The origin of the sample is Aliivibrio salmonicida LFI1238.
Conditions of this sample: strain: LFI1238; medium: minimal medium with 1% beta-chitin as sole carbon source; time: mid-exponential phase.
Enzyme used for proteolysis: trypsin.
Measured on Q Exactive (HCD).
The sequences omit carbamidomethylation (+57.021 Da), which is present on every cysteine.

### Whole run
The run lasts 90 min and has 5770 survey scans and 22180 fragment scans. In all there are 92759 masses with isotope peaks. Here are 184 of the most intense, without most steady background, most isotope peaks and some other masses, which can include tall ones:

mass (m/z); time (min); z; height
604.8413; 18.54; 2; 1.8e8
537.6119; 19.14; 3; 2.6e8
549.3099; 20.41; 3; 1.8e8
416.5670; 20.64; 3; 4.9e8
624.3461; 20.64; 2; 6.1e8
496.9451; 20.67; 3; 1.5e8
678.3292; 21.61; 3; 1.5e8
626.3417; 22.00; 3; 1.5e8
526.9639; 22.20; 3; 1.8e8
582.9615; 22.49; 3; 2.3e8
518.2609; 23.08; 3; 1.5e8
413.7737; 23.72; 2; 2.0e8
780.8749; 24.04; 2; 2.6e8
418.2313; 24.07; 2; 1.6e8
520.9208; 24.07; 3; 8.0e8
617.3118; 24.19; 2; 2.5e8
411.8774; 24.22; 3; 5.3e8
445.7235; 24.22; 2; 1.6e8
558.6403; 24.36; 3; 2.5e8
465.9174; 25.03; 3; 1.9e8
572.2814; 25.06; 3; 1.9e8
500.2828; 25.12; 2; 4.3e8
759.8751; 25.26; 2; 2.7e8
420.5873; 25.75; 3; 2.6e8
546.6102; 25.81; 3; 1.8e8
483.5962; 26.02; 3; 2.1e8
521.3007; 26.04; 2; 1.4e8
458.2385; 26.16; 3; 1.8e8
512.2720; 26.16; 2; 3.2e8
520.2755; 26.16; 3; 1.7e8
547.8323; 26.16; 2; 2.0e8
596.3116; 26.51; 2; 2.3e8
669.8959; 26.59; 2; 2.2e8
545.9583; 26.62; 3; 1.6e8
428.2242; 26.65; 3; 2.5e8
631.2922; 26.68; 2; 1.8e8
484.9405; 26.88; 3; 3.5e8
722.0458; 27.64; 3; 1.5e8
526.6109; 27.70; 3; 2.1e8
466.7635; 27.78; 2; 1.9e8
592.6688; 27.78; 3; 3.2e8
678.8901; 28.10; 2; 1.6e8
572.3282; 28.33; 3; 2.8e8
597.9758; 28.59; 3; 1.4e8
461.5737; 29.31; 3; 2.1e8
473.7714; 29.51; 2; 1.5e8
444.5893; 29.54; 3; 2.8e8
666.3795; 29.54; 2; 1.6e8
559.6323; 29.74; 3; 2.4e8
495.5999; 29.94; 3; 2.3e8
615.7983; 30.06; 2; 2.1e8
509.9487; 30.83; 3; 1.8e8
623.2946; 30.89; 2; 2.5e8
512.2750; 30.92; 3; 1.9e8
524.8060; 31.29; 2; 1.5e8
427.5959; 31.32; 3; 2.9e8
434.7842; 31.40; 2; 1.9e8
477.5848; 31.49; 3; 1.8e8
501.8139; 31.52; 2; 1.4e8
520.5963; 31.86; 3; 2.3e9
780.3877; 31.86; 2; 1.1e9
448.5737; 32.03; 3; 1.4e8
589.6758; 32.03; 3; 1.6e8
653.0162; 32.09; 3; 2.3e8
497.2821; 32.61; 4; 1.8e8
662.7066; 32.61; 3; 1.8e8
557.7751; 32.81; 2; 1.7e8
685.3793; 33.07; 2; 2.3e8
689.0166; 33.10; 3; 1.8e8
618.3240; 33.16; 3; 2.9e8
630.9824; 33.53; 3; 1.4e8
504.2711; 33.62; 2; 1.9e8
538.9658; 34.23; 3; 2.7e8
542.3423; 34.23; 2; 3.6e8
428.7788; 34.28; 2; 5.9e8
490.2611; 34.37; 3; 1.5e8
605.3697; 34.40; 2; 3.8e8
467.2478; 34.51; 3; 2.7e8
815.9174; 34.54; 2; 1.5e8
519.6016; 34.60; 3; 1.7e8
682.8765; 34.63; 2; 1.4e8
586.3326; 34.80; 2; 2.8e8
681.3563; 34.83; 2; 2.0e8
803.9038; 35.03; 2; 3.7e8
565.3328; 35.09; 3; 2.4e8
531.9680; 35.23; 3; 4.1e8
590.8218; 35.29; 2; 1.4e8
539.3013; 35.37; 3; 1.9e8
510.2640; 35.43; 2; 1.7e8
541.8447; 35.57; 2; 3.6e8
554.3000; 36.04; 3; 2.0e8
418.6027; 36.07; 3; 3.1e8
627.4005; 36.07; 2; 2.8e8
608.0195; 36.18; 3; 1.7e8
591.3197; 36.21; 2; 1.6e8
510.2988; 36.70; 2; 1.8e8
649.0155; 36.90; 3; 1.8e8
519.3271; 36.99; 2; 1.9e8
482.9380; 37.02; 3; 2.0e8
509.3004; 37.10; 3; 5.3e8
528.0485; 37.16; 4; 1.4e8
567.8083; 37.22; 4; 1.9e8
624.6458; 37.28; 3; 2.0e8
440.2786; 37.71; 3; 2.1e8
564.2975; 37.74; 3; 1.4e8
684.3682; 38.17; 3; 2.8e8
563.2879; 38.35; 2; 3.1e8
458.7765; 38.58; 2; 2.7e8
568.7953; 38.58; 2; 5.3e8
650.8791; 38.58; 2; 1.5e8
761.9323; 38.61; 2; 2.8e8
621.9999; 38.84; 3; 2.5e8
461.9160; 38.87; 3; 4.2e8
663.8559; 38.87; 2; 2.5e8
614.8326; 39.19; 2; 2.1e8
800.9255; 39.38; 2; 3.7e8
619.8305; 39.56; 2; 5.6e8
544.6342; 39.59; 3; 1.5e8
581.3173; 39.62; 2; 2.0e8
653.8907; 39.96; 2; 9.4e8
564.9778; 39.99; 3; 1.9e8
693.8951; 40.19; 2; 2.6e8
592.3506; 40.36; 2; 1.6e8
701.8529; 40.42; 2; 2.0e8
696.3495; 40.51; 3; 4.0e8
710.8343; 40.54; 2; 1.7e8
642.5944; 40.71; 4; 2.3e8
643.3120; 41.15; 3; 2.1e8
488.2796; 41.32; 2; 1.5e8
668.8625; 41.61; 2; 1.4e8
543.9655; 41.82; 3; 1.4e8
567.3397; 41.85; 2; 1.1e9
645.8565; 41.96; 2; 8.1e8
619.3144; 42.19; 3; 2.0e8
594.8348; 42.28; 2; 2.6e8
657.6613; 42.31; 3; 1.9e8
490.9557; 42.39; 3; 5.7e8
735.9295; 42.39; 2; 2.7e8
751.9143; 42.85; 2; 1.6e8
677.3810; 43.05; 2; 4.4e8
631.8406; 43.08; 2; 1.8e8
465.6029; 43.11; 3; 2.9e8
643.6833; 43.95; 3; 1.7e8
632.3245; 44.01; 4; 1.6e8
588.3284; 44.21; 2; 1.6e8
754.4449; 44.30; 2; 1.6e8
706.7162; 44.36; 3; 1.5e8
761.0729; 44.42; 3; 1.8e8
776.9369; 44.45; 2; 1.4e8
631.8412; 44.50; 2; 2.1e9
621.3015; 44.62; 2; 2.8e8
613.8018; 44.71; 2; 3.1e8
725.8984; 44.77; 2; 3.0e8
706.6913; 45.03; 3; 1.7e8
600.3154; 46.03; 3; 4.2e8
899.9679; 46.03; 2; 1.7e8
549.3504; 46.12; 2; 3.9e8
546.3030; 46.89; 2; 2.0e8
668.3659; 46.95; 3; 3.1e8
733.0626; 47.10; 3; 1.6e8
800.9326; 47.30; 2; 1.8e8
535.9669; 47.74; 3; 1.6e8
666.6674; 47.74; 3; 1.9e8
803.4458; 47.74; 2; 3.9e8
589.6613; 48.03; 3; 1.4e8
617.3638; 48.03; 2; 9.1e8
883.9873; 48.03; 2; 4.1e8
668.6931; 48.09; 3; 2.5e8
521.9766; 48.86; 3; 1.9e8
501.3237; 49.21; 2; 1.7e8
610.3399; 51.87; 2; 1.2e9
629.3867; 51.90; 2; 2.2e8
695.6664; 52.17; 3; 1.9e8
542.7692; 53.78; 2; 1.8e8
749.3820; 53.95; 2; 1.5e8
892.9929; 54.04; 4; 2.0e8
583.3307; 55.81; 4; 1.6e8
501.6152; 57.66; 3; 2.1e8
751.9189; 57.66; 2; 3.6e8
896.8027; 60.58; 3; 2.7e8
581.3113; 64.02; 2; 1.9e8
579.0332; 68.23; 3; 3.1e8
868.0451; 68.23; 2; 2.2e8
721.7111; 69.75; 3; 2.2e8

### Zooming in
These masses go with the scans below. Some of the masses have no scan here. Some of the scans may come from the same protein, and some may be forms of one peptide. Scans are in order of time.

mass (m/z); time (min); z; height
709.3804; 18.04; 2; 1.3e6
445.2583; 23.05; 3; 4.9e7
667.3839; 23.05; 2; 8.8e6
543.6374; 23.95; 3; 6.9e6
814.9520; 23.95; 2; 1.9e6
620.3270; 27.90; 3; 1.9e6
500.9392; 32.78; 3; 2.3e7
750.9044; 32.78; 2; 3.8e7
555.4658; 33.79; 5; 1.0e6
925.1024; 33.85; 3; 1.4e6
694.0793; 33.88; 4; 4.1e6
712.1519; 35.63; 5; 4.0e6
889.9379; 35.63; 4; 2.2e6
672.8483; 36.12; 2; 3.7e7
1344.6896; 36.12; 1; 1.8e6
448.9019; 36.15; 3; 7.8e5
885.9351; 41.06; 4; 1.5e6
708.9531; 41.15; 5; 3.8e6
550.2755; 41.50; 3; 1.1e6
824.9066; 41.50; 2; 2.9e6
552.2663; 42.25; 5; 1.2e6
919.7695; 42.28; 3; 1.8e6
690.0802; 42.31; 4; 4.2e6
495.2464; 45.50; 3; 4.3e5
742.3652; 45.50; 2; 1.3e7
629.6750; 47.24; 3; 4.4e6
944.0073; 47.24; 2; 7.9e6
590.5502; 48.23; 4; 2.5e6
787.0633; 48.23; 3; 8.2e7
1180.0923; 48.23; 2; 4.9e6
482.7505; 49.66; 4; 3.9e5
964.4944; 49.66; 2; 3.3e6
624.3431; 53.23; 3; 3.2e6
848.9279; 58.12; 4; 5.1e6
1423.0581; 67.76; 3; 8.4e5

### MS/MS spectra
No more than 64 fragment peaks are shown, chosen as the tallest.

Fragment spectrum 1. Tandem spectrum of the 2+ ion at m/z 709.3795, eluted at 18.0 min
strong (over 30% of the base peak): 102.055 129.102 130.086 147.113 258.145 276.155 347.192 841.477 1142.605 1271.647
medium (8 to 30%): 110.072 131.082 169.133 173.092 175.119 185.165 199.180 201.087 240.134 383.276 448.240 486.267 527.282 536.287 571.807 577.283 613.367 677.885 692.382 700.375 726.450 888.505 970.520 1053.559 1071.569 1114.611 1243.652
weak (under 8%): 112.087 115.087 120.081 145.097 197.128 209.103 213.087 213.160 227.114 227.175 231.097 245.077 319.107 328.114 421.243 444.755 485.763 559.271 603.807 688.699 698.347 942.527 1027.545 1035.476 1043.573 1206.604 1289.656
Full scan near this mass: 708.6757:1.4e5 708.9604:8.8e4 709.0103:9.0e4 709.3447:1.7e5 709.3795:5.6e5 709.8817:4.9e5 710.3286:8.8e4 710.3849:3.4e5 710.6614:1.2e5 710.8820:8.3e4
First choice: LLRTELDETAEK
Est. probability: 0.99
Protein: Serine--tRNA ligase (serS, B6ENN5)
What each peak is: 129.102 y1-18, 147.113 y1, 130.086 y1-17, 258.145 y2-18, 841.477 b7, 276.155 y2, 1142.605 b10, 102.055 immonium E, 1271.647 b11, 347.192 y3, 970.520 b8, 577.283 y5, 700.375 prec-18(2+), 527.282 b9-18(2+), 448.240 y4, 1071.569 b9, 1114.611 a10, 199.180 a2, 613.367 b5, 726.450 b6, 571.807 b10(2+), 173.092 int. TA, 201.087 int. AE, 1243.652 a11, 1053.559 b9-18, 536.287 b9(2+), 383.276 b3, 559.271 y5-18, 485.763 b8(2+), 1035.476 y9, 245.077 int. DE, 213.087 int. TE-18, 421.243 b7(2+), 227.175 b2, 1043.573 a9, 231.097 int. TE, 942.527 a8, 112.087 immonium R-17, 145.097 int. TA-28

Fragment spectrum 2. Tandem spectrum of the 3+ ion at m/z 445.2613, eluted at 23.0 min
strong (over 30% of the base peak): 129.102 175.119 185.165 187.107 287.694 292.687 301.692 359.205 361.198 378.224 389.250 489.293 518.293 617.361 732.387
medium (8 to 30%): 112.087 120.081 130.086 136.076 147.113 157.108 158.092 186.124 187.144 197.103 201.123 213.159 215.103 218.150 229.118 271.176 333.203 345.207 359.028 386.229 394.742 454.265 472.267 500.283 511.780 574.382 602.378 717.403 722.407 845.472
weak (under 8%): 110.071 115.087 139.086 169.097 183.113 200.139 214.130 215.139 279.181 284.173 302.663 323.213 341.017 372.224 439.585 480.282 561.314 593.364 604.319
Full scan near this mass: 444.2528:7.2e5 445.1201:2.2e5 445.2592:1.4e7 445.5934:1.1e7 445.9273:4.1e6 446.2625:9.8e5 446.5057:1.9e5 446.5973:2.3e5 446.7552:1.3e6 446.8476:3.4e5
First choice: RGFKLDVETLR
Est. probability: 0.90
Protein: Serine--tRNA ligase (serS, B6ENN5)
What each peak is: 518.293 y4, 489.293 b4, 732.387 y6, 292.687 b5-18(2+), 617.361 y5, 175.119 y1, 389.250 y3, 301.692 b5(2+), 187.107 int. DV-28, 361.198 b3, 359.205 b6(2+), 333.203 a3, 120.081 immonium F, 229.118 int. LD, 472.267 b4-17, 717.403 b6, 500.283 y4-18, 186.124 y3-18(2+), 158.092 y1-17, 215.103 int. DV, 201.123 int. LD-28, 602.378 b5, 574.382 a5, 845.472 y7, 112.087 immonium R-17, 197.103 b2-17, 187.144 int. TL-28, 157.108 y1-18, 271.176 y2-17, 439.585 prec-17(3+), 372.224 y3-17, 215.139 int. TL, 214.130 b2

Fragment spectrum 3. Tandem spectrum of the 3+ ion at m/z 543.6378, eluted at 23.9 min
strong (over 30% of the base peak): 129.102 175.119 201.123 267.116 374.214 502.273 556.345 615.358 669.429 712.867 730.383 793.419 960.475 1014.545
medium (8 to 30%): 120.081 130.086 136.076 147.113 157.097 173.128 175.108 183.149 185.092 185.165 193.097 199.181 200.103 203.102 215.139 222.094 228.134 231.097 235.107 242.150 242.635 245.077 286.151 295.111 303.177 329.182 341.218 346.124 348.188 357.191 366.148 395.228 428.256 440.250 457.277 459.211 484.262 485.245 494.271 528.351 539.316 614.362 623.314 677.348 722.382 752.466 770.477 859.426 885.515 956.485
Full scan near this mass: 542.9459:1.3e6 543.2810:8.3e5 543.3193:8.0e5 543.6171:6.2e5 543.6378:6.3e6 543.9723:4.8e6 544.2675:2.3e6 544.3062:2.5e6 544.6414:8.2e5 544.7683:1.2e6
First choice: KSLQVITEDLQAQR
Est. probability: 0.99
Protein: Serine--tRNA ligase (serS, B6ENN5)
What each peak is: 374.214 y3, 502.273 y4, 556.345 b5, 175.119 y1, 730.383 y6, 615.358 y5, 960.475 y8, 1014.545 b9, 669.429 b6, 201.123 int. SL, 485.245 y4-17, 346.124 int. TED, 303.177 y2, 859.426 y7, 231.097 int. TE, 203.102 int. TE-28, 457.277 b4, 286.151 y2-17, 242.150 int. LQ, 539.316 b5-17, 173.128 int. SL-28, 484.262 y4-18, 329.182 int. SLQ, 528.351 a5, 341.218 int. LQV, 215.139 int. IT, 440.250 b4-17, 200.103 int. QA, 752.466 b7-18, 770.477 b7, 245.077 int. ED, 228.134 int. QV, 357.191 y3-17, 459.211 int. ITED
Probably co-isolated: MYAVFQSGGK/2 at m/z 544.27, with 147.113 y1, 295.111 b2, 348.188 y4, 366.148 b3, 623.314 y6, 722.382 y7, 793.419 y8, 956.485 y9

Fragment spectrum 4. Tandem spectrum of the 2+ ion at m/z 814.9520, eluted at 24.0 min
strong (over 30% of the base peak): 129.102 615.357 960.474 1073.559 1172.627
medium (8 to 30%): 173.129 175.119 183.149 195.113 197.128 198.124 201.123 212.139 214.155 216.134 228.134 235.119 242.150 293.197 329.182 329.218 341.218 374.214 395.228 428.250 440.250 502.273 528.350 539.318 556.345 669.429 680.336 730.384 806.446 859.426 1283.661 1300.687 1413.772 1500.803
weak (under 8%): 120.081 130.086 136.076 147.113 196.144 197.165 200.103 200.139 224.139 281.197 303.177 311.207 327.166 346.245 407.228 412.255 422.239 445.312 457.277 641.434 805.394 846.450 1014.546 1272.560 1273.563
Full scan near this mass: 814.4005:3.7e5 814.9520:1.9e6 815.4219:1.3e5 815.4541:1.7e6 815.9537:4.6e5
Same neutral mass as scan 3, at another charge and at about the same time. Recurring here: that scan's y1, y2, y3, y4, y5, y6, y7 and y8.
First choice: KSLQVITEDLQAQR
Est. probability: 0.99
Protein: Serine--tRNA ligase (serS, B6ENN5)
What each peak is: 1073.559 y9, 960.474 y8, 1172.627 y10, 615.357 y5, 175.119 y1, 242.150 int. LQ, 1300.687 y11, 859.426 y7, 730.384 y6, 556.345 b5, 1500.803 y13, 440.250 b4-17, 528.350 a5, 329.182 int. SLQ, 341.218 int. LQV, 214.155 int. LQ-28, 806.446 prec-17(2+), 669.429 b6, 1413.772 y12, 201.123 int. SL, 329.218 b3, 173.129 int. SL-28, 374.214 y3, 216.134 b2, 198.124 b2-18, 502.273 y4, 539.318 b5-17, 428.250 int. SLQV, 1283.661 y11-17, 228.134 int. QV, 303.177 y2, 1014.546 b9, 311.207 b3-18, 200.103 int. QA, 200.139 int. QV-28, 641.434 a6, 457.277 b4

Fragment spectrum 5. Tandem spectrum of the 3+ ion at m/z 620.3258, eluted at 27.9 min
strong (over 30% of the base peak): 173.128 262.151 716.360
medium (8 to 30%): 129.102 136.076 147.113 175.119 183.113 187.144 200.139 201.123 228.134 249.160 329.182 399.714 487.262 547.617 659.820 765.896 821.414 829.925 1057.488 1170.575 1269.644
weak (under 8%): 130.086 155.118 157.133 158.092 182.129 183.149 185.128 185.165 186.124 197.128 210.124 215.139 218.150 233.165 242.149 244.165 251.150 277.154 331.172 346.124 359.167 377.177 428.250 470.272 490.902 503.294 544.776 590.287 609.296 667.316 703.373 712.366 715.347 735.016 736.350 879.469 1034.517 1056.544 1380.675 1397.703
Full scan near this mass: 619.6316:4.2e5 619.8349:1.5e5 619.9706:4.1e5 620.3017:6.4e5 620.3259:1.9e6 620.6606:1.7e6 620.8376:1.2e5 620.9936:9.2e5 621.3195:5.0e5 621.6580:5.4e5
First choice: SLQVITEDLQAQRN[Deamidated]SR
Est. probability: 0.99
Protein: Serine--tRNA ligase (serS, B6ENN5)
What each peak is: 262.151 y2, 173.128 a2, 716.360 y12(2+), 659.820 y11(2+), 329.182 b3, 765.896 y13(2+), 201.123 b2, 487.262 y8(2+), 175.119 y1, 200.139 int. QV-28, 829.925 y14(2+), 821.414 y14-17(2+), 228.134 int. QV, 187.144 int. IT-28, 183.113 b2-18, 544.776 y9(2+), 428.250 b4, 609.296 y10(2+), 215.139 int. IT, 359.167 y3-18, 377.177 y3, 331.172 y5(2+), 242.149 int. LQ, 158.092 y1-17, 346.124 int. TED, 197.128 int. IT-18, 715.347 y6-17

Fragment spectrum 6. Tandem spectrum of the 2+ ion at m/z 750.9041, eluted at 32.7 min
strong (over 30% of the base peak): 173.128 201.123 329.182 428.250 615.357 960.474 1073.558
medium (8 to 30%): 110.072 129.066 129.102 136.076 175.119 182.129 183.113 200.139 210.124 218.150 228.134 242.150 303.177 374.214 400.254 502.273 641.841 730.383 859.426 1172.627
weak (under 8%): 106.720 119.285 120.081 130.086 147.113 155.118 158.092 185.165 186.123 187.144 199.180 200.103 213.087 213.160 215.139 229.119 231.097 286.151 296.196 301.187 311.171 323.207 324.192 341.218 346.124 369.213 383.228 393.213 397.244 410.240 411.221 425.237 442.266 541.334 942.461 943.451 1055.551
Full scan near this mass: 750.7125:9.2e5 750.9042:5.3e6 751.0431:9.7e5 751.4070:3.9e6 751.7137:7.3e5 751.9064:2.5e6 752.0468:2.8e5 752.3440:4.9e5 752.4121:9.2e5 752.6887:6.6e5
Against scan 4, this peptide measures about 128.10 Da lighter. The peaks in common include that scan's y3, y4, y5, y6, y7, y8, y9 and y10. Moved by the same mass: scan 4's b3 to 201.123 (b2 here), b4 to 329.182 (b3 here), b5 to 428.250 (b4 here), b6 to 541.334 (b5 here).
First choice: SLQVITEDLQAQR
Est. probability: 0.99
Protein: Serine--tRNA ligase (serS, B6ENN5)
What each peak is: 329.182 b3, 960.474 y8, 173.128 a2, 1073.558 y9, 201.123 b2, 428.250 b4, 615.357 y5, 1172.627 y10, 200.139 int. QV-28, 730.383 y6, 175.119 y1, 859.426 y7, 228.134 int. QV, 374.214 y3, 502.273 y4, 183.113 b2-18, 242.150 int. LQ, 303.177 y2, 400.254 a4, 641.841 y11-18(2+), 341.218 int. LQV, 346.124 int. TED, 410.240 b4-18, 185.165 int. VI-28, 311.171 b3-18, 215.139 int. IT, 541.334 b5, 200.103 int. QA, 213.160 int. VI, 158.092 y1-17, 943.451 y8-17, 301.187 a3, 286.151 y2-17, 442.266 int. QVIT, 187.144 int. IT-28, 231.097 int. TE, 1055.551 y9-18, 942.461 y8-18, 213.087 int. TE-18, 229.119 int. DL, 411.221 b4-17

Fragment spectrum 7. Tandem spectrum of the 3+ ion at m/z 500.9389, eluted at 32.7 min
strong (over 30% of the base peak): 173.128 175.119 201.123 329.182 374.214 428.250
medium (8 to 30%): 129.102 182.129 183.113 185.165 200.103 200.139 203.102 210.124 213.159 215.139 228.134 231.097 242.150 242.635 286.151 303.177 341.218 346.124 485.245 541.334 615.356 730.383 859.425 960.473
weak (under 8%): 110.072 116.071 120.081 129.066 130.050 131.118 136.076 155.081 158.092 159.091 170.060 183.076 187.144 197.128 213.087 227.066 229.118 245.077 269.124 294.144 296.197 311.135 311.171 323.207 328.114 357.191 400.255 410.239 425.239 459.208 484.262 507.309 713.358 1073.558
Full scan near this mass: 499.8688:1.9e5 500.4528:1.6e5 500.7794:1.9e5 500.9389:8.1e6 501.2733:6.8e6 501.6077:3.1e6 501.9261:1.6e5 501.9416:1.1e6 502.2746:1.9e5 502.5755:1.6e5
Same neutral mass as scan 6, in a different charge state and at about the same time. The peaks in common include scan 6's y1, y2, y3, y5, y6, y7, y8 and y9.
First choice: SLQVITEDLQAQR
Est. probability: 0.99
Protein: Serine--tRNA ligase (serS, B6ENN5)
What each peak is: 173.128 a2, 374.214 y3, 329.182 b3, 175.119 y1, 201.123 b2, 428.250 b4, 730.383 y6, 346.124 int. TED, 615.356 y5, 485.245 y4-17, 200.139 int. QV-28, 228.134 int. QV, 303.177 y2, 231.097 int. TE, 960.473 y8, 185.165 int. VI-28, 203.102 int. TE-28, 183.113 b2-18, 286.151 y2-17, 242.150 int. LQ, 859.425 y7, 200.103 int. QA, 215.139 int. IT, 341.218 int. LQV, 541.334 b5, 213.159 int. VI, 484.262 y4-18, 459.208 int. ITED, 400.255 a4, 187.144 int. IT-28, 229.118 int. DL, 410.239 b4-18, 1073.558 y9, 158.092 y1-17, 197.128 int. IT-18, 357.191 y3-17, 227.066 int. ED-18, 713.358 y6-17, 245.077 int. ED, 311.171 b3-18, 328.114 int. TED-18, 213.087 int. TE-18

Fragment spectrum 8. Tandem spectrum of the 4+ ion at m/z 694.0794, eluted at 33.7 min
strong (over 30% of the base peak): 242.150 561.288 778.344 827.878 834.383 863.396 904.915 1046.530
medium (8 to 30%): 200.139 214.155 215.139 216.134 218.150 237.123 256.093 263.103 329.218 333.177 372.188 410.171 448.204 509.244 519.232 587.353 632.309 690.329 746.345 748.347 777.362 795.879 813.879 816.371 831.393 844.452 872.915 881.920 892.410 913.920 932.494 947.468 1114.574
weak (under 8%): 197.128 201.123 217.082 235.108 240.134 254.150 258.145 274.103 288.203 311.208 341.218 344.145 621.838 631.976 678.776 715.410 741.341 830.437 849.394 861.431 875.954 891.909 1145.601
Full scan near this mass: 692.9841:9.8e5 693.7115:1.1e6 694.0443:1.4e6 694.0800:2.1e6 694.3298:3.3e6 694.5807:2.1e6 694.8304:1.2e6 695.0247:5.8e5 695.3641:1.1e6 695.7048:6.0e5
First choice: AKGDHEEADRIM[Oxidation]ADVATLGSELDDAK
Est. probability: 0.99
Protein: Serine--tRNA ligase (serS, B6ENN5)
What each peak is: 834.383 y8, 778.344 b14(2+), 904.915 b17-18(2+), 827.878 b15(2+), 863.396 b16(2+), 561.288 y5, 218.150 y2, 777.362 y7, 913.920 b17(2+), 333.177 y3, 448.204 y4, 947.468 y9, 519.232 b14(3+), 690.329 y6, 200.139 b2, 816.371 y8-18, 215.139 int. TL, 256.093 int. GSE-18, 509.244 b5, 372.188 b4, 217.082 int. SE, 201.123 y2-17, 258.145 int. LGS, 197.128 int. TL-18, 274.103 int. GSE, 344.145 int. LDD, 240.134 b3-17
Probably co-isolated: SKIFDFVKPGVISGDDVQK/3 at m/z 693.71, with 216.134 b2, 329.218 b3, 748.347 y7, 861.431 y8, 1114.574 y11

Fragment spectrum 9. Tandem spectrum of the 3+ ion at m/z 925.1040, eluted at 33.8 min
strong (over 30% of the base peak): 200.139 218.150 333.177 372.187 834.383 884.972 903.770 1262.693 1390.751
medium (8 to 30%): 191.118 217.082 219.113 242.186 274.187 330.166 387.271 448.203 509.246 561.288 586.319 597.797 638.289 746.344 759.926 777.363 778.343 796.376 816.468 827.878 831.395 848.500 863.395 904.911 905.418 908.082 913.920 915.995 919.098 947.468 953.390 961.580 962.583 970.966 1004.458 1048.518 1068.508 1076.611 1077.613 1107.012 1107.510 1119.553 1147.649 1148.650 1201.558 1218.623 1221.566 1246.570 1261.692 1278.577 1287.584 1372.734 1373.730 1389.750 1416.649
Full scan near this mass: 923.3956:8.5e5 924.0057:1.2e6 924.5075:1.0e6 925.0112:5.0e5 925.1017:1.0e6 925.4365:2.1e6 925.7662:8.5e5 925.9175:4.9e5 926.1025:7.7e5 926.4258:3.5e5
The same neutral mass as scan 8, in a different charge state and at about the same time. Shared peaks include scan 8's b17(2+), y2, y3, y4, y5, y7, y8 and y9.
First choice: AKGDHEEADRIM[Oxidation]ADVATLGSELDDAK
Est. probability: 0.99
Protein: Serine--tRNA ligase (serS, B6ENN5)
What each peak is: 218.150 y2, 333.177 y3, 834.383 y8, 903.770 prec-64(3+), 372.187 b4, 200.139 b2, 1048.518 y10, 448.203 y4, 778.343 b14(2+), 217.082 int. SE, 561.288 y5, 947.468 y9, 1119.553 y11, 1218.623 y12, 509.246 b5, 863.395 b16(2+), 905.418 b17-18(2+) 13C, 919.098 prec-18(3+), 1107.510 b21(2+) 13C, 1201.558 y22(2+), 638.289 b6, 913.920 b17(2+), 1278.577 b24(2+), 827.878 b15(2+), 904.911 b17-18(2+), 953.390 b9, 777.363 y7, 1287.584 y24(2+), 1068.508 y20(2+), 330.166 int. SEL, 1107.012 b21(2+)

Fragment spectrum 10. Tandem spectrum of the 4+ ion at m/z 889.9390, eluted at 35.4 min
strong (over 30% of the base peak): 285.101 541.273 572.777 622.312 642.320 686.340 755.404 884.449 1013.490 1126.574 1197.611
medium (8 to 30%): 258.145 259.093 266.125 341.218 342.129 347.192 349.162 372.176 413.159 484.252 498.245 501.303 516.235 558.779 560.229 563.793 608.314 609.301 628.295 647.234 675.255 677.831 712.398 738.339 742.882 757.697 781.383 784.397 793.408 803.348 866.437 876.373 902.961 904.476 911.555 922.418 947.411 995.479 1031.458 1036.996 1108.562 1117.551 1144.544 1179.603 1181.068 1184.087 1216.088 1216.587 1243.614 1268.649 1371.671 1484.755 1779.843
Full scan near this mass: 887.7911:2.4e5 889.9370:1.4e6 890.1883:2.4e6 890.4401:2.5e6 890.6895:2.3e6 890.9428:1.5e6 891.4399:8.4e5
First choice: M[Oxidation]HQFDKVELVQITKPEDSM[Oxidation]AALEELTGHAEK
Est. probability: 0.99
Protein: Serine--tRNA ligase (serS, B6ENN5)
What each peak is: 1013.490 y9, 1126.574 y10, 642.320 y6, 884.449 y8, 285.101 b2, 541.273 y5, 755.404 y7, 572.777 b9(2+), 686.340 b11(2+), 622.312 b10(2+), 1197.611 y11, 347.192 y3, 413.159 b3, 675.255 b5, 484.252 y4, 742.882 b12(2+), 342.129 int. PED, 1243.614 b10, 995.479 y9-18, 1216.587 b21(2+) 13C, 922.418 y17(2+), 1268.649 y12, 866.437 y8-18, 1144.544 b9, 516.235 b8(2+), 1031.458 b8, 793.408 b13(2+), 349.162 b3-64, 784.397 b13-18(2+), 560.229 b4, 803.348 b6, 1179.603 y11-18, 341.218 int. LVQ, 1108.562 y10-18, 647.234 int. PEDSM[Oxidation]A, 563.793 y10(2+), 1036.996 y19(2+), 1216.088 b21(2+), 498.245 y9-18(2+), 258.145 y2-18, 372.176 int. LEE, 259.093 int. EE, 677.831 b11-17(2+), 266.125 int. HQ, 1779.843 y17-64, 1371.671 b11, 1484.755 b12

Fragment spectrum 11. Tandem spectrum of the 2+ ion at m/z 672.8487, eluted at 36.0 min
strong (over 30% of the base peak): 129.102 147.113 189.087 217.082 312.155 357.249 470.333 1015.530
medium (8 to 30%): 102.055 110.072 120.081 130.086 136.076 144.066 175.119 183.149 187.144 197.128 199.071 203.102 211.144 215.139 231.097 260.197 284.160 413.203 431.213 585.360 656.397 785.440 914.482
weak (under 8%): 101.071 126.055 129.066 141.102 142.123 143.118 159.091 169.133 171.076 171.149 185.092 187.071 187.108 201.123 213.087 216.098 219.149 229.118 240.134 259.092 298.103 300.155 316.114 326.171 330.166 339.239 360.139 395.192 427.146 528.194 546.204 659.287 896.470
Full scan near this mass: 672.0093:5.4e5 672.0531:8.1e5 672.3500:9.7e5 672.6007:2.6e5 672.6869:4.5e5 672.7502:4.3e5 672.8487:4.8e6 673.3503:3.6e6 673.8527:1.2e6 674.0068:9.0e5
First choice: DTITEEADLPLK
Est. probability: 0.99
Protein: Serine--tRNA ligase (serS, B6ENN5)
What each peak is: 357.249 y3, 217.082 b2, 129.102 y1-18, 189.087 a2, 147.113 y1, 312.155 b3-18, 1015.530 y9, 470.333 y4, 199.071 b2-18, 785.440 y7, 215.139 int. TI, 914.482 y8, 187.144 int. TI-28, 183.149 int. LP-28, 211.144 int. LP, 130.086 y1-17, 656.397 y6, 231.097 int. TE, 260.197 y2, 413.203 b4-18, 197.128 int. TI-18, 102.055 immonium E, 203.102 int. TE-28, 585.360 y5, 431.213 b4, 201.123 int. DL-28, 330.166 b3, 213.087 int. TE-18, 360.139 int. TEE, 316.114 int. EAD, 326.171 int. DLP, 339.239 y3-18, 298.103 int. EAD-18, 229.118 int. DL, 259.092 int. EE, 187.071 int. AD, 300.155 int. ADL, 896.470 y8-18

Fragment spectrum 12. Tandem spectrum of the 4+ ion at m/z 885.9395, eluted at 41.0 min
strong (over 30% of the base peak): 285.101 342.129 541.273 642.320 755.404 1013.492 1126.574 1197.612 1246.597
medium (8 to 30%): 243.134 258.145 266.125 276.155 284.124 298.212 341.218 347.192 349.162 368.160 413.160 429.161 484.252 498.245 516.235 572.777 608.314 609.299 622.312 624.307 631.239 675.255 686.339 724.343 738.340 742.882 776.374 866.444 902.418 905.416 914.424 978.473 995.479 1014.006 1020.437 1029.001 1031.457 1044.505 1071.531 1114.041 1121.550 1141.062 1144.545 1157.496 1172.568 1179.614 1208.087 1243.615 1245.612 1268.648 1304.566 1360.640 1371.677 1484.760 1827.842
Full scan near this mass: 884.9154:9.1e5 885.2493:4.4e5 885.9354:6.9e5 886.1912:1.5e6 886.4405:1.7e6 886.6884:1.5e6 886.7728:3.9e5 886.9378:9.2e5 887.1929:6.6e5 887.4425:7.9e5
Against scan 10, the neutral mass is about 16.00 Da lighter. Shared peaks include that scan's y4, y5, y6, y7, y9, y10, y11 and y12. Shifted by that mass, divided by the ion's charge: that scan's b21(2+) to 1208.087, y17(2+) to 914.424, y19(2+) to 1029.001.
First choice: M[Oxidation]HQFDKVELVQITKPEDSMAALEELTGHAEK
Est. probability: 0.99
Protein: Serine--tRNA ligase (serS, B6ENN5)
What each peak is: 1013.492 y9, 642.320 y6, 755.404 y7, 541.273 y5, 1126.574 y10, 285.101 b2, 1197.612 y11, 342.129 int. PED, 686.339 b11(2+), 347.192 y3, 622.312 b10(2+), 413.160 b3, 995.479 y9-18, 572.777 b9(2+), 1243.615 b10, 243.134 int. EL, 484.252 y4, 675.255 b5, 1208.087 b21(2+), 742.882 b12(2+), 1268.648 y12, 914.424 y17(2+), 866.444 y8-18, 905.416 y17-18(2+), 341.218 int. LVQ, 258.145 y2-18, 349.162 b3-64, 1827.842 y17, 1144.545 b9, 1031.457 b8, 429.161 int. PEDS, 1141.062 y21-17(2+), 624.307 y6-18, 1179.614 b10-64, 516.235 b8(2+), 902.418 b7, 1172.568 b20(2+), 276.155 y2, 1071.531 b18(2+), 1029.001 y19(2+), 978.473 y18(2+), 631.239 int. PEDSMA, 498.245 y9-18(2+), 1484.760 b12, 1371.677 b11, 266.125 int. HQ

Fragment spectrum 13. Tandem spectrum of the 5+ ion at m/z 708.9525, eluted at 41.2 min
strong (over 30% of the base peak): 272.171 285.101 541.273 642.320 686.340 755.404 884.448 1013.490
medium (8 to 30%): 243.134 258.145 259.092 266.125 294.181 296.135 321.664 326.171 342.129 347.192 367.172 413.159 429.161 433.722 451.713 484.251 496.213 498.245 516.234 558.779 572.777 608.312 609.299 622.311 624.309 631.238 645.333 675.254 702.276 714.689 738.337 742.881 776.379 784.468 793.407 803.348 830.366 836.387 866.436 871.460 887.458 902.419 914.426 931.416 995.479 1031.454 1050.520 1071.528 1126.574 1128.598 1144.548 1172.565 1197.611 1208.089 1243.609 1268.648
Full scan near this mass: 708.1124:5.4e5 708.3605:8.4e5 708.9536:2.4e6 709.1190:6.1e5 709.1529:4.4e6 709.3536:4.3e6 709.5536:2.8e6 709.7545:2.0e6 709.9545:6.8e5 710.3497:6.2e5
Same neutral mass as scan 12, in a different charge state and at about the same time. Recurring here: scan 12's y5, y6, y7, y9, y10, y11, y12 and y17(2+).
First choice: M[Oxidation]HQFDKVELVQITKPEDSMAALEELTGHAEK
Est. probability: 0.99
Protein: Serine--tRNA ligase (serS, B6ENN5)
What each peak is: 642.320 y6, 1013.490 y9, 884.448 y8, 755.404 y7, 541.273 y5, 285.101 b2, 686.340 b11(2+), 243.134 int. EL, 342.129 int. PED, 622.311 b10(2+), 572.777 b9(2+), 675.254 b5, 347.192 y3, 1126.574 y10, 995.479 y9-18, 484.251 y4, 742.881 b12(2+), 413.159 b3, 866.436 y8-18, 516.234 b8(2+), 1208.089 b21(2+), 1197.611 y11, 259.092 int. EE, 1172.565 b20(2+), 1071.528 b18(2+), 433.722 y8-18(2+), 793.407 b13(2+), 367.172 int. TGHA, 914.426 y17(2+), 1243.609 b10, 631.238 int. PEDSMA, 321.664 y6(2+), 1144.548 b9, 498.245 y9-18(2+), 266.125 int. HQ, 296.135 int. TGH, 429.161 int. PEDS, 803.348 b6, 714.689 b18(3+), 451.713 b7(2+), 258.145 y2-18, 1031.454 b8, 902.419 b7, 624.309 y6-18, 1268.648 y12

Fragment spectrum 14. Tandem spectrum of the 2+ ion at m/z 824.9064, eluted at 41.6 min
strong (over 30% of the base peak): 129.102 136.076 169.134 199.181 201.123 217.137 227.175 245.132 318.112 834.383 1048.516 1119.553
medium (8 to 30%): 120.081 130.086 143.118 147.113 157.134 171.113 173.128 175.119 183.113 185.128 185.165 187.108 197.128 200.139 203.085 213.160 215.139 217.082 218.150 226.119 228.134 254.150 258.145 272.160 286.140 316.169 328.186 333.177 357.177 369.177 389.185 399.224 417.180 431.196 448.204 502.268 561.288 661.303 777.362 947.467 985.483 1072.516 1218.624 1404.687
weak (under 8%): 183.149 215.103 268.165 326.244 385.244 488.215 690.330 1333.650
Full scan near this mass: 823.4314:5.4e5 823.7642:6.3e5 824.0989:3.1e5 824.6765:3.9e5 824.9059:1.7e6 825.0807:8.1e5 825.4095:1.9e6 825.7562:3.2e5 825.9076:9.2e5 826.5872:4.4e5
Against scan 8, this peptide measures about 1124.49 Da lighter. Recurring here: scan 8's y2, y3, y4, y5, y6, y7, y8 and y9.
First choice: IMADVATLGSELDDAK
Est. probability: 0.99
Protein: Serine--tRNA ligase (serS, B6ENN5)
What each peak is: 217.137 a2, 834.383 y8, 245.132 b2, 1119.553 y11, 318.112 int. MAD, 1048.516 y10, 129.102 y1-18, 201.123 y2-17, 286.140 int. ADV, 272.160 int. VAT, 431.196 b4, 947.467 y9, 218.150 y2, 147.113 y1, 417.180 int. MADV, 333.177 y3, 561.288 y5, 448.204 y4, 777.362 y7, 316.169 b3, 1404.687 y14, 197.128 int. TL-18, 187.108 int. DV-28, 171.113 int. VA, 357.177 int. ADVA, 200.139 y2-18, 130.086 y1-17, 203.085 int. MA, 258.145 int. LGS, 1218.624 y12, 215.139 int. TL, 143.118 int. VA-28, 217.082 int. SE, 254.150 int. VAT-18, 215.103 int. DV, 690.330 y6, 385.244 int. VATL, 1333.650 y13

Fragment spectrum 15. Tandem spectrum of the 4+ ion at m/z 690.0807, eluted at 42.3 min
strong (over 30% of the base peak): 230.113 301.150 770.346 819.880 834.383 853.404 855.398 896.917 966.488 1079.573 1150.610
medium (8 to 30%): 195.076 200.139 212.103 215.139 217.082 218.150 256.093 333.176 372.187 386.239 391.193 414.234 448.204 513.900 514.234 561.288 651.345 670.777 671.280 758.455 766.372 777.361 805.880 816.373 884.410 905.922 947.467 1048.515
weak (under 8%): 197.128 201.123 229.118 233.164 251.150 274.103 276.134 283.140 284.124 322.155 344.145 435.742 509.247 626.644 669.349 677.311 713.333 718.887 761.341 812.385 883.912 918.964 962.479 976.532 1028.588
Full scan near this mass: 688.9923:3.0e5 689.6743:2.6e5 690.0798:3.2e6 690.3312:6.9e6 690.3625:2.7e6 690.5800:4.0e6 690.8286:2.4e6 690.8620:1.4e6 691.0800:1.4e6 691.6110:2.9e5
Relative to scan 8, this peptide measures about 15.99 Da lighter. Recurring here: scan 8's b5, y2, y3, y4, y5, y7, y8 and y9. Shifted by that mass, divided by the ion's charge: scan 8's b14(2+) to 770.346, b14(3+) to 513.900, b15(2+) to 819.880, b16(2+) to 855.398, b17(2+) to 905.922.
First choice: AKGDHEEADRIMADVATLGSELDDAK
Est. probability: 0.99
Protein: Serine--tRNA ligase (serS, B6ENN5)
What each peak is: 834.383 y8, 770.346 b14(2+), 301.150 int. KGD, 819.880 b15(2+), 855.398 b16(2+), 896.917 b17-18(2+), 218.150 y2, 777.361 y7, 561.288 y5, 905.922 b17(2+), 448.204 y4, 947.467 y9, 333.176 y3, 200.139 b2, 514.234 b14(3+) 13C, 513.900 b14(3+), 816.373 y8-18, 372.187 b4, 215.139 int. TL, 217.082 int. SE, 1048.515 y10, 256.093 int. GSE-18, 761.341 b14-18(2+), 197.128 int. TL-18, 274.103 int. GSE, 201.123 y2-17, 344.145 int. LDD, 677.311 b12(2+), 229.118 int. LD, 509.247 b5

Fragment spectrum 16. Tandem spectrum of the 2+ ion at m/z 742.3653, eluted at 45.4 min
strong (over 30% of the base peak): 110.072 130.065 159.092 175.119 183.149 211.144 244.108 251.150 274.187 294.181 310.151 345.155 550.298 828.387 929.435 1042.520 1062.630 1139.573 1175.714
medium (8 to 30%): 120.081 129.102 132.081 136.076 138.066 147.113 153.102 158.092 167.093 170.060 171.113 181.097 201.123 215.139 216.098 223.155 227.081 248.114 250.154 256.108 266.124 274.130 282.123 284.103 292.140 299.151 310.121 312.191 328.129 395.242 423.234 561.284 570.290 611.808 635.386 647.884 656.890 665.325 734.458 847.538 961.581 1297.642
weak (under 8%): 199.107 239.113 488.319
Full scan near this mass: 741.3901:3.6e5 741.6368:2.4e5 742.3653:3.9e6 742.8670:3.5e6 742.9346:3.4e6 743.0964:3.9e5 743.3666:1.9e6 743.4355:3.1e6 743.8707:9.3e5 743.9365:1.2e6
First choice: WGTPLTYDFEVR
Est. probability: 0.99
Protein: Serine--tRNA ligase (serS, B6ENN5)
What each peak is: 929.435 y7, 159.092 immonium W, 183.149 int. PL-28, 244.108 b2, 1139.573 y9, 274.187 y2, 175.119 y1, 550.298 y4, 211.144 int. PL, 345.155 b3, 828.387 y6, 294.181 int. TPL-18, 1042.520 y8, 665.325 y5, 120.081 immonium F, 136.076 immonium Y, 312.191 int. TPL, 181.097 int. TP-18, 570.290 y9(2+), 611.808 y10-18(2+), 561.284 y9-18(2+), 171.113 int. TP-28, 215.139 int. LT, 158.092 y1-17, 1297.642 y11, 199.107 int. TP
Probably co-isolated: ATHLTNLVFSILR/2 at m/z 742.94, with 310.151 b3, 423.234 b4, 488.319 y4, 635.386 y5, 734.458 y6, 847.538 y7, 961.581 y8, 1062.630 y9, 1175.714 y10

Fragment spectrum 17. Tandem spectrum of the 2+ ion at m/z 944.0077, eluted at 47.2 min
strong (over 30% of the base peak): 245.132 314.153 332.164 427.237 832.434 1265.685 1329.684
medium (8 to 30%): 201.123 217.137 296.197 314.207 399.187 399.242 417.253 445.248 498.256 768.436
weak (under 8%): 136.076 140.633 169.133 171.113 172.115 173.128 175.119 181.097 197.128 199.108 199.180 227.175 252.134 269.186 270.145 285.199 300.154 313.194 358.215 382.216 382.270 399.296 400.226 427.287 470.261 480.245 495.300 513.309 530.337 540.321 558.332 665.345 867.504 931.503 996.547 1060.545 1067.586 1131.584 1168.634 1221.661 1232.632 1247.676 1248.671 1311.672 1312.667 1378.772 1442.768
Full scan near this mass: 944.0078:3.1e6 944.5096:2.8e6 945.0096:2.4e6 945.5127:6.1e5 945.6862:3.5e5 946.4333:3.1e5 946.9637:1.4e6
First choice: MLSLIPTAEVPVTNM[Oxidation]VR
Est. probability: 0.99
Protein: Serine--tRNA ligase (serS, B6ENN5)
What each peak is: 1265.685 y12-64, 1329.684 y12, 314.153 b3-18, 427.237 b4-18, 332.164 b3, 245.132 b2, 832.434 y7, 314.207 int. LSL, 445.248 b4, 217.137 a2, 296.197 int. VPV, 768.436 y7-64, 201.123 int. LS, 417.253 a4, 399.187 int. PTAE, 498.256 int. PTAEV, 867.504 y8-64, 931.503 y8, 530.337 a5, 173.128 int. LS-28, 1060.545 y9, 996.547 y9-64, 175.119 y1, 252.134 int. PTA-18, 558.332 b5, 171.113 int. PT-28, 199.108 int. PT, 181.097 int. PT-18, 1131.584 y10, 270.145 int. PTA, 1312.667 y12-17, 169.133 int. VP-28, 227.175 int. LI, 1378.772 y13-64, 540.321 b5-18, 1067.586 y10-64, 1311.672 y12-18, 199.180 int. LI-28, 1168.634 y11-64, 1232.632 y11, 665.345 y12(2+), 197.128 int. VP, 300.154 int. AEV, 1442.768 y13

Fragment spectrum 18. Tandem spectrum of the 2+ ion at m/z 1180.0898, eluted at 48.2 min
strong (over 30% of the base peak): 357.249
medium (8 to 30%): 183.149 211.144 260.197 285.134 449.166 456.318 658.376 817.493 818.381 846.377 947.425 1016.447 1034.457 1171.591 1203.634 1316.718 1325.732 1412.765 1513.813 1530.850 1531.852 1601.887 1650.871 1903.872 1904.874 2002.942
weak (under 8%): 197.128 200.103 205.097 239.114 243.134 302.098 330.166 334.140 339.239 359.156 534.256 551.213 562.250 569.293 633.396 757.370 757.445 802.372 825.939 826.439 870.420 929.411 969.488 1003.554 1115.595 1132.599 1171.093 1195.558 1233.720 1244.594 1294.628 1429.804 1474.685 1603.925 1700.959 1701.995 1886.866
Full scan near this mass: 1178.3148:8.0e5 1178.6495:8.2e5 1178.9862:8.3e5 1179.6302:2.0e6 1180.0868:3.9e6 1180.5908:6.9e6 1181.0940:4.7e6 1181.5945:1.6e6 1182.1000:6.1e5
First choice: FGEDLFHTSPLTEQVSDVPLK
Est. probability: 0.99
Protein: Serine--tRNA ligase (serS, B6ENN5)
What each peak is: 357.249 y3, 456.318 y4, 183.149 int. PL-28, 1904.874 b17 13C, 211.144 int. PL, 846.377 b7, 1325.732 y12, 260.197 y2, 1412.765 y13, 1903.872 b17, 1513.813 y14, 947.425 b8, 1034.457 b9, 2002.942 b18, 658.376 y6, 1016.447 b9-18, 818.381 a7, 1650.871 y15, 449.166 b4, 285.134 int. FH, 1171.591 prec-17(2+), 534.256 a5, 1244.594 b11, 929.411 b8-18, 302.098 int. GED, 339.239 y3-18, 239.114 int. HT, 1474.685 b13, 1171.093 prec-18(2+), 562.250 b5, 569.293 int. PLTEQ, 359.156 int. TEQ, 826.439 y15(2+) 13C, 334.140 b3, 1115.595 y10, 205.097 b2, 825.939 y15(2+), 197.128 int. VP, 757.445 y7

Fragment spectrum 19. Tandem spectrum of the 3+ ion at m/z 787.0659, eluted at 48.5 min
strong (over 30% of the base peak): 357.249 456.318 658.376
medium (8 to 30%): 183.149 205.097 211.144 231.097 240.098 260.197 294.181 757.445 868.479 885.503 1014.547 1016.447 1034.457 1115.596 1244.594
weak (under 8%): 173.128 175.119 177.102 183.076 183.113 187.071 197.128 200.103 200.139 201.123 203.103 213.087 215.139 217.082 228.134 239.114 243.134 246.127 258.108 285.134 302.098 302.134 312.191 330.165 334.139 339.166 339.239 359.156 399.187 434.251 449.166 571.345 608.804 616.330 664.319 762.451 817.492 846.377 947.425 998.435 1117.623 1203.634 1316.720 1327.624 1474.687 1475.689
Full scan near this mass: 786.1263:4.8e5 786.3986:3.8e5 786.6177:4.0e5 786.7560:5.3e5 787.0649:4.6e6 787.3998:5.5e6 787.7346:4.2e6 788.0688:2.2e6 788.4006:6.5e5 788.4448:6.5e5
Same neutral mass as scan 18, at another charge and at about the same time. Shared peaks include that scan's b11, b13, y2, y3, y4, y6, y7 and y10.
First choice: FGEDLFHTSPLTEQVSDVPLK
Est. probability: 0.99
Protein: Serine--tRNA ligase (serS, B6ENN5)
What each peak is: 357.249 y3, 658.376 y6, 456.318 y4, 757.445 y7, 183.149 int. PL-28, 1034.457 b9, 211.144 int. PL, 205.097 b2, 231.097 int. TE, 885.503 y8, 1016.447 b9-18, 1244.594 b11, 1115.596 y10, 240.098 int. EQ-18, 260.197 y2, 868.479 y8-17, 294.181 int. PLT-18, 1014.547 y9, 359.156 int. TEQ, 203.103 int. TE-28, 302.134 int. VSD, 571.345 y5, 846.377 b7, 449.166 b4, 177.102 a2, 302.098 int. GED, 947.425 b8, 339.239 y3-18, 334.139 b3, 285.134 int. FH, 258.108 int. EQ, 1327.624 b12-18, 215.139 int. LT, 187.071 int. GE, 197.128 int. VP, 312.191 int. PLT, 399.187 int. SDVP, 1475.689 b13 13C, 434.251 y8-18(2+), 200.139 int. QV-28, 239.114 int. HT, 664.319 b12-18(2+), 213.087 int. TE-18, 228.134 int. QV, 1474.687 b13

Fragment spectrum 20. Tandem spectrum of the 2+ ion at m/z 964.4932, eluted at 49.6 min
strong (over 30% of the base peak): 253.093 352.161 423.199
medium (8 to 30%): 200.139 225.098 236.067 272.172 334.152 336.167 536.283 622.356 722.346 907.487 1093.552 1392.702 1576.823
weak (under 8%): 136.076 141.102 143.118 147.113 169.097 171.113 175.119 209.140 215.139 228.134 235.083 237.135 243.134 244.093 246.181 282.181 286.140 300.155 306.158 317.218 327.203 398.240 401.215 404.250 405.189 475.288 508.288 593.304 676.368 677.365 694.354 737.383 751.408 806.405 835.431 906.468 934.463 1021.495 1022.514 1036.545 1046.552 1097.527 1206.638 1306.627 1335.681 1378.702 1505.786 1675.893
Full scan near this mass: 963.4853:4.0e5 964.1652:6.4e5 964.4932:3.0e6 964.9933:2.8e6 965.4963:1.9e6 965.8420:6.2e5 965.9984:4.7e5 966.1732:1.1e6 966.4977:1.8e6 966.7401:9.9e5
First choice: DHVALGELADGLDFASAVK
Est. probability: 0.99
Protein: Serine--tRNA ligase (serS, B6ENN5)
What each peak is: 253.093 b2, 352.161 b3, 423.199 b4, 1392.702 y14, 536.283 b5, 907.487 y9, 1576.823 y16, 622.356 y6, 722.346 b7, 1093.552 y11, 225.098 a2, 334.152 b3-18, 404.250 y4, 1505.786 y15, 1206.638 y12, 1022.514 y10, 147.113 y1, 235.083 b2-18, 405.189 b4-18, 593.304 b6, 835.431 b8, 737.383 y7, 475.288 y5, 246.181 y2, 508.288 a5, 317.218 y3, 171.113 int. VA, 906.468 b9, 300.155 int. LGE, 237.135 int. HV, 1306.627 b13, 243.134 int. EL, 1335.681 y13, 1675.893 y17, 286.140 int. DGL, 143.118 int. VA-28, 215.139 int. EL-28, 1021.495 b10, 209.140 int. HV-28, 694.354 a7, 244.093 int. ADG
Probably co-isolated: NIVAVASLNDKGTDIPAIYQEYIEPR/3 at m/z 963.84, with 175.119 y1, 228.134 b2, 272.172 y2, 327.203 b3, 398.240 b4, 401.215 y3, 677.365 y5, 806.405 y6, 934.463 y7, 1097.527 y8, 1378.702 y11

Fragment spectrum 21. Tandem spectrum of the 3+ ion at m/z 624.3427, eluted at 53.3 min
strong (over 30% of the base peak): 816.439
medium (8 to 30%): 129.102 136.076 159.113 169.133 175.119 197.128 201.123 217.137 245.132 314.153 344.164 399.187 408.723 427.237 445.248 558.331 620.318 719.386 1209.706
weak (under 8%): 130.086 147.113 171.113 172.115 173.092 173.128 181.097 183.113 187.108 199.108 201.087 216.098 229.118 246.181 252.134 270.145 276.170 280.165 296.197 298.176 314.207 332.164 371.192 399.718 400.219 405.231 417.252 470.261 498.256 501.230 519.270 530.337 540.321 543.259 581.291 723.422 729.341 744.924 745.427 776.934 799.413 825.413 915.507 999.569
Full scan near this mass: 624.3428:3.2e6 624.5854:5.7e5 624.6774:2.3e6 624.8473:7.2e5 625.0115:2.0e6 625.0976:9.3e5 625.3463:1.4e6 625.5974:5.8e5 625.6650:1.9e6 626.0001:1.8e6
Against scan 17, this peptide measures about 15.99 Da lighter. Recurring here: scan 17's b2, b3, b4, b5 and y1. Shifted by that mass: that scan's y7 to 816.439, y8 to 915.507.
First choice: MLSLIPTAEVPVTNMVR
Est. probability: 0.99
Protein: Serine--tRNA ligase (serS, B6ENN5)
What each peak is: 816.439 y7, 620.318 y5, 169.133 int. VP-28, 399.187 int. PTAE, 217.137 a2, 197.128 int. VP, 408.723 y7(2+), 427.237 b4-18, 175.119 y1, 719.386 y6, 245.132 b2, 201.123 int. LS, 445.248 b4, 314.153 b3-18, 558.331 b5, 332.164 b3, 252.134 int. PTA-18, 181.097 int. PT-18, 199.108 int. PT, 498.256 int. PTAEV, 314.207 int. LSL, 270.145 int. PTA, 201.087 int. AE, 915.507 y8, 296.197 int. VPV, 173.128 int. LS-28, 171.113 int. PT-28, 799.413 y7-17, 519.270 y4, 530.337 a5, 405.231 y3, 173.092 int. TA, 540.321 b5-18, 417.252 a4, 298.176 int. PVT, 543.259 int. PVTNM, 183.113 int. LS-18, 229.118 int. EV, 400.219 y7-18(2+) 13C, 280.165 int. PVT-18, 399.718 y7-18(2+), 216.098 int. TN

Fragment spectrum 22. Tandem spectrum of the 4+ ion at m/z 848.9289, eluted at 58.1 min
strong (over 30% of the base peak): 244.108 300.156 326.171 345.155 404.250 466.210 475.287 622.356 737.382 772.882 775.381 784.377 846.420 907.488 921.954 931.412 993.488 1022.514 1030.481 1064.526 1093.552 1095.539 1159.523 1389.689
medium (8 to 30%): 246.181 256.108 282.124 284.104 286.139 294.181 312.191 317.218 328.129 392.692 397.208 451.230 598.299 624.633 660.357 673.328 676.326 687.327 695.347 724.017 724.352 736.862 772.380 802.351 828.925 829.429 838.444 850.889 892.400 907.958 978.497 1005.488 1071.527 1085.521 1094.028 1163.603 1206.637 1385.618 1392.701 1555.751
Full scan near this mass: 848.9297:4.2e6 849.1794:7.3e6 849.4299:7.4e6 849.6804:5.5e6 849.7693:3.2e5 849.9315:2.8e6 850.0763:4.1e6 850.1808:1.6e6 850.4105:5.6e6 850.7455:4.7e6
Against scan 20, the neutral mass is about 1464.71 Da heavier. Shared peaks include scan 20's y5, y6, y7, y9, y10, y11, y12 and y14.
First choice: WGTPLTYDFEVRDHVALGELADGLDFASAVK
Est. probability: 0.90
Protein: Serine--tRNA ligase (serS, B6ENN5)
What each peak is: 1022.514 y10, 737.382 y7, 1093.552 y11, 907.488 y9, 345.155 b3, 244.108 b2, 622.356 y6, 404.250 y4, 475.287 y5, 300.156 int. LGE, 294.181 int. TPL-18, 317.218 y3, 724.352 b12-18(2+), 1392.701 y14, 838.444 y17(2+), 850.889 b14-17(2+), 1085.521 b19-17(2+), 246.181 y2, 1005.488 y10-17, 1206.637 y12, 312.191 int. TPL, 1094.028 b19(2+), 286.139 int. DGL

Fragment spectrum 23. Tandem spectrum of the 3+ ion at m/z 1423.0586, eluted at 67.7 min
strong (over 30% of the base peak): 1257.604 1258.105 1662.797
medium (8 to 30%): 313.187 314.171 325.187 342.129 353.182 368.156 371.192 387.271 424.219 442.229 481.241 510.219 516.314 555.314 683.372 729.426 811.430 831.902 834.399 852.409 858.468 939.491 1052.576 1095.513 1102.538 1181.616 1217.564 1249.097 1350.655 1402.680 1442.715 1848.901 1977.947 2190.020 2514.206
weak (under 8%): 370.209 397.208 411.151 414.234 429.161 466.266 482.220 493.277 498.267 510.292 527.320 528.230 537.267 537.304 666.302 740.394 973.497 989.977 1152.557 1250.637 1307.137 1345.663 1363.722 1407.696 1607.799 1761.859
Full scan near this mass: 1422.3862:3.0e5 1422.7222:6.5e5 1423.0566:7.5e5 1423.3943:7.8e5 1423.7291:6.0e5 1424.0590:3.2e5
First choice: AGLAELQQQIESIALSVPNLPDESVPYGKDEDENVEVLR via the M+2 peak
Est. probability: 0.99
Protein: Serine--tRNA ligase (serS, B6ENN5)
What each peak is: 1258.105 y22(2+) 13C, 1662.797 y14, 1257.604 y22(2+), 1095.513 y19(2+), 831.902 y14(2+), 858.468 y7, 325.187 int. PNL, 2190.020 y19, 353.182 int. ELQ-18, 2514.206 y22, 442.229 b5, 1217.564 y10, 1102.538 y9, 342.129 int. PDE, 555.314 b6, 811.430 b8, 939.491 b9, 683.372 b7, 424.219 b5-18, 1402.680 y12, 1052.576 b10, 1848.901 y16, 387.271 y3, 1442.715 y26(2+), 1249.097 y22-17(2+), 1350.655 y24(2+), 314.171 int. LAE, 516.314 y4, 729.426 y6, 313.187 b4, 1181.616 b11, 1977.947 y17, 371.192 int. ELQ, 1307.137 y23(2+), 527.320 a6, 1761.859 y15, 1250.637 b12-18, 414.234 a5, 973.497 y8, 370.209 int. LQQ, 537.267 int. PNLPD, 498.267 int. LQQQ, 1363.722 b13-18, 537.304 b6-18, 429.161 int. PDES, 528.230 int. PDESV, 1345.663 y11

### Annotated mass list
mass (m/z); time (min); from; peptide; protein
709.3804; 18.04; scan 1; LLRTELDETAEK; serS
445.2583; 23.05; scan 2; RGFKLDVETLR; serS
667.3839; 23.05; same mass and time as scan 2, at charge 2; RGFKLDVETLR; serS
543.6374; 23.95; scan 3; KSLQVITEDLQAQR; serS
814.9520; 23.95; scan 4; KSLQVITEDLQAQR; serS
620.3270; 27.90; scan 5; SLQVITEDLQAQRN[Deamidated]SR; serS
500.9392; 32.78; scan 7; SLQVITEDLQAQR; serS
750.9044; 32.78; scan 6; SLQVITEDLQAQR; serS
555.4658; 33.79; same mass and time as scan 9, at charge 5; AKGDHEEADRIM[Oxidation]ADVATLGSELDDAK; serS
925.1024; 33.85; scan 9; AKGDHEEADRIM[Oxidation]ADVATLGSELDDAK; serS
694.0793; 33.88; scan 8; AKGDHEEADRIM[Oxidation]ADVATLGSELDDAK; serS
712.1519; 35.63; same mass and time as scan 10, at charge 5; M[Oxidation]HQFDKVELVQITKPEDSM[Oxidation]AALEELTGHAEK; serS
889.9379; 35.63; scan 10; M[Oxidation]HQFDKVELVQITKPEDSM[Oxidation]AALEELTGHAEK; serS
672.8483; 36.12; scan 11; DTITEEADLPLK; serS
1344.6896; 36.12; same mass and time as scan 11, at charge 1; DTITEEADLPLK; serS
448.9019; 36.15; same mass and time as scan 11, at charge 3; DTITEEADLPLK; serS
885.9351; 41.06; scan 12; M[Oxidation]HQFDKVELVQITKPEDSMAALEELTGHAEK; serS
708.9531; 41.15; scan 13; M[Oxidation]HQFDKVELVQITKPEDSMAALEELTGHAEK; serS
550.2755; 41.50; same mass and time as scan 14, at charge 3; IMADVATLGSELDDAK; serS
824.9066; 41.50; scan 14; IMADVATLGSELDDAK; serS
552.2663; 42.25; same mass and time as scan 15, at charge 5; AKGDHEEADRIMADVATLGSELDDAK; serS
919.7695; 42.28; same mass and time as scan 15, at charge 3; AKGDHEEADRIMADVATLGSELDDAK; serS
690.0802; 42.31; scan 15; AKGDHEEADRIMADVATLGSELDDAK; serS
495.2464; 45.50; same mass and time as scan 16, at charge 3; WGTPLTYDFEVR; serS
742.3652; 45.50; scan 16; WGTPLTYDFEVR; serS
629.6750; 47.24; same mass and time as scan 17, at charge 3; MLSLIPTAEVPVTNM[Oxidation]VR; serS
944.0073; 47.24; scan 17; MLSLIPTAEVPVTNM[Oxidation]VR; serS
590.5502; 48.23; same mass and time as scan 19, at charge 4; FGEDLFHTSPLTEQVSDVPLK; serS
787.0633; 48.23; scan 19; FGEDLFHTSPLTEQVSDVPLK; serS
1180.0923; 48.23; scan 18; FGEDLFHTSPLTEQVSDVPLK; serS
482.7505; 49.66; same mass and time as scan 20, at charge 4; DHVALGELADGLDFASAVK; serS
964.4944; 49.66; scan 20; DHVALGELADGLDFASAVK; serS
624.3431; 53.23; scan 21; MLSLIPTAEVPVTNMVR; serS
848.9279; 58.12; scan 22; WGTPLTYDFEVRDHVALGELADGLDFASAVK; serS
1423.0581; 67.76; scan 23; AGLAELQQQIESIALSVPNLPDESVPYGKDEDENVEVLR via the M+2 peak; serS

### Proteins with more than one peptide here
- Scans 1, 2, 3, 4, 5, 6, 7, 8, 9, 10, 11, 12, 13, 14, 15, 16, 17, 18, 19, 20, 21, 22 and 23: 15 peptides of Serine--tRNA ligase (serS, B6ENN5). These scans cover residues 6-17, 21-31, 38-54, 63-158, 215-264 and 289-319 of its 435 residues.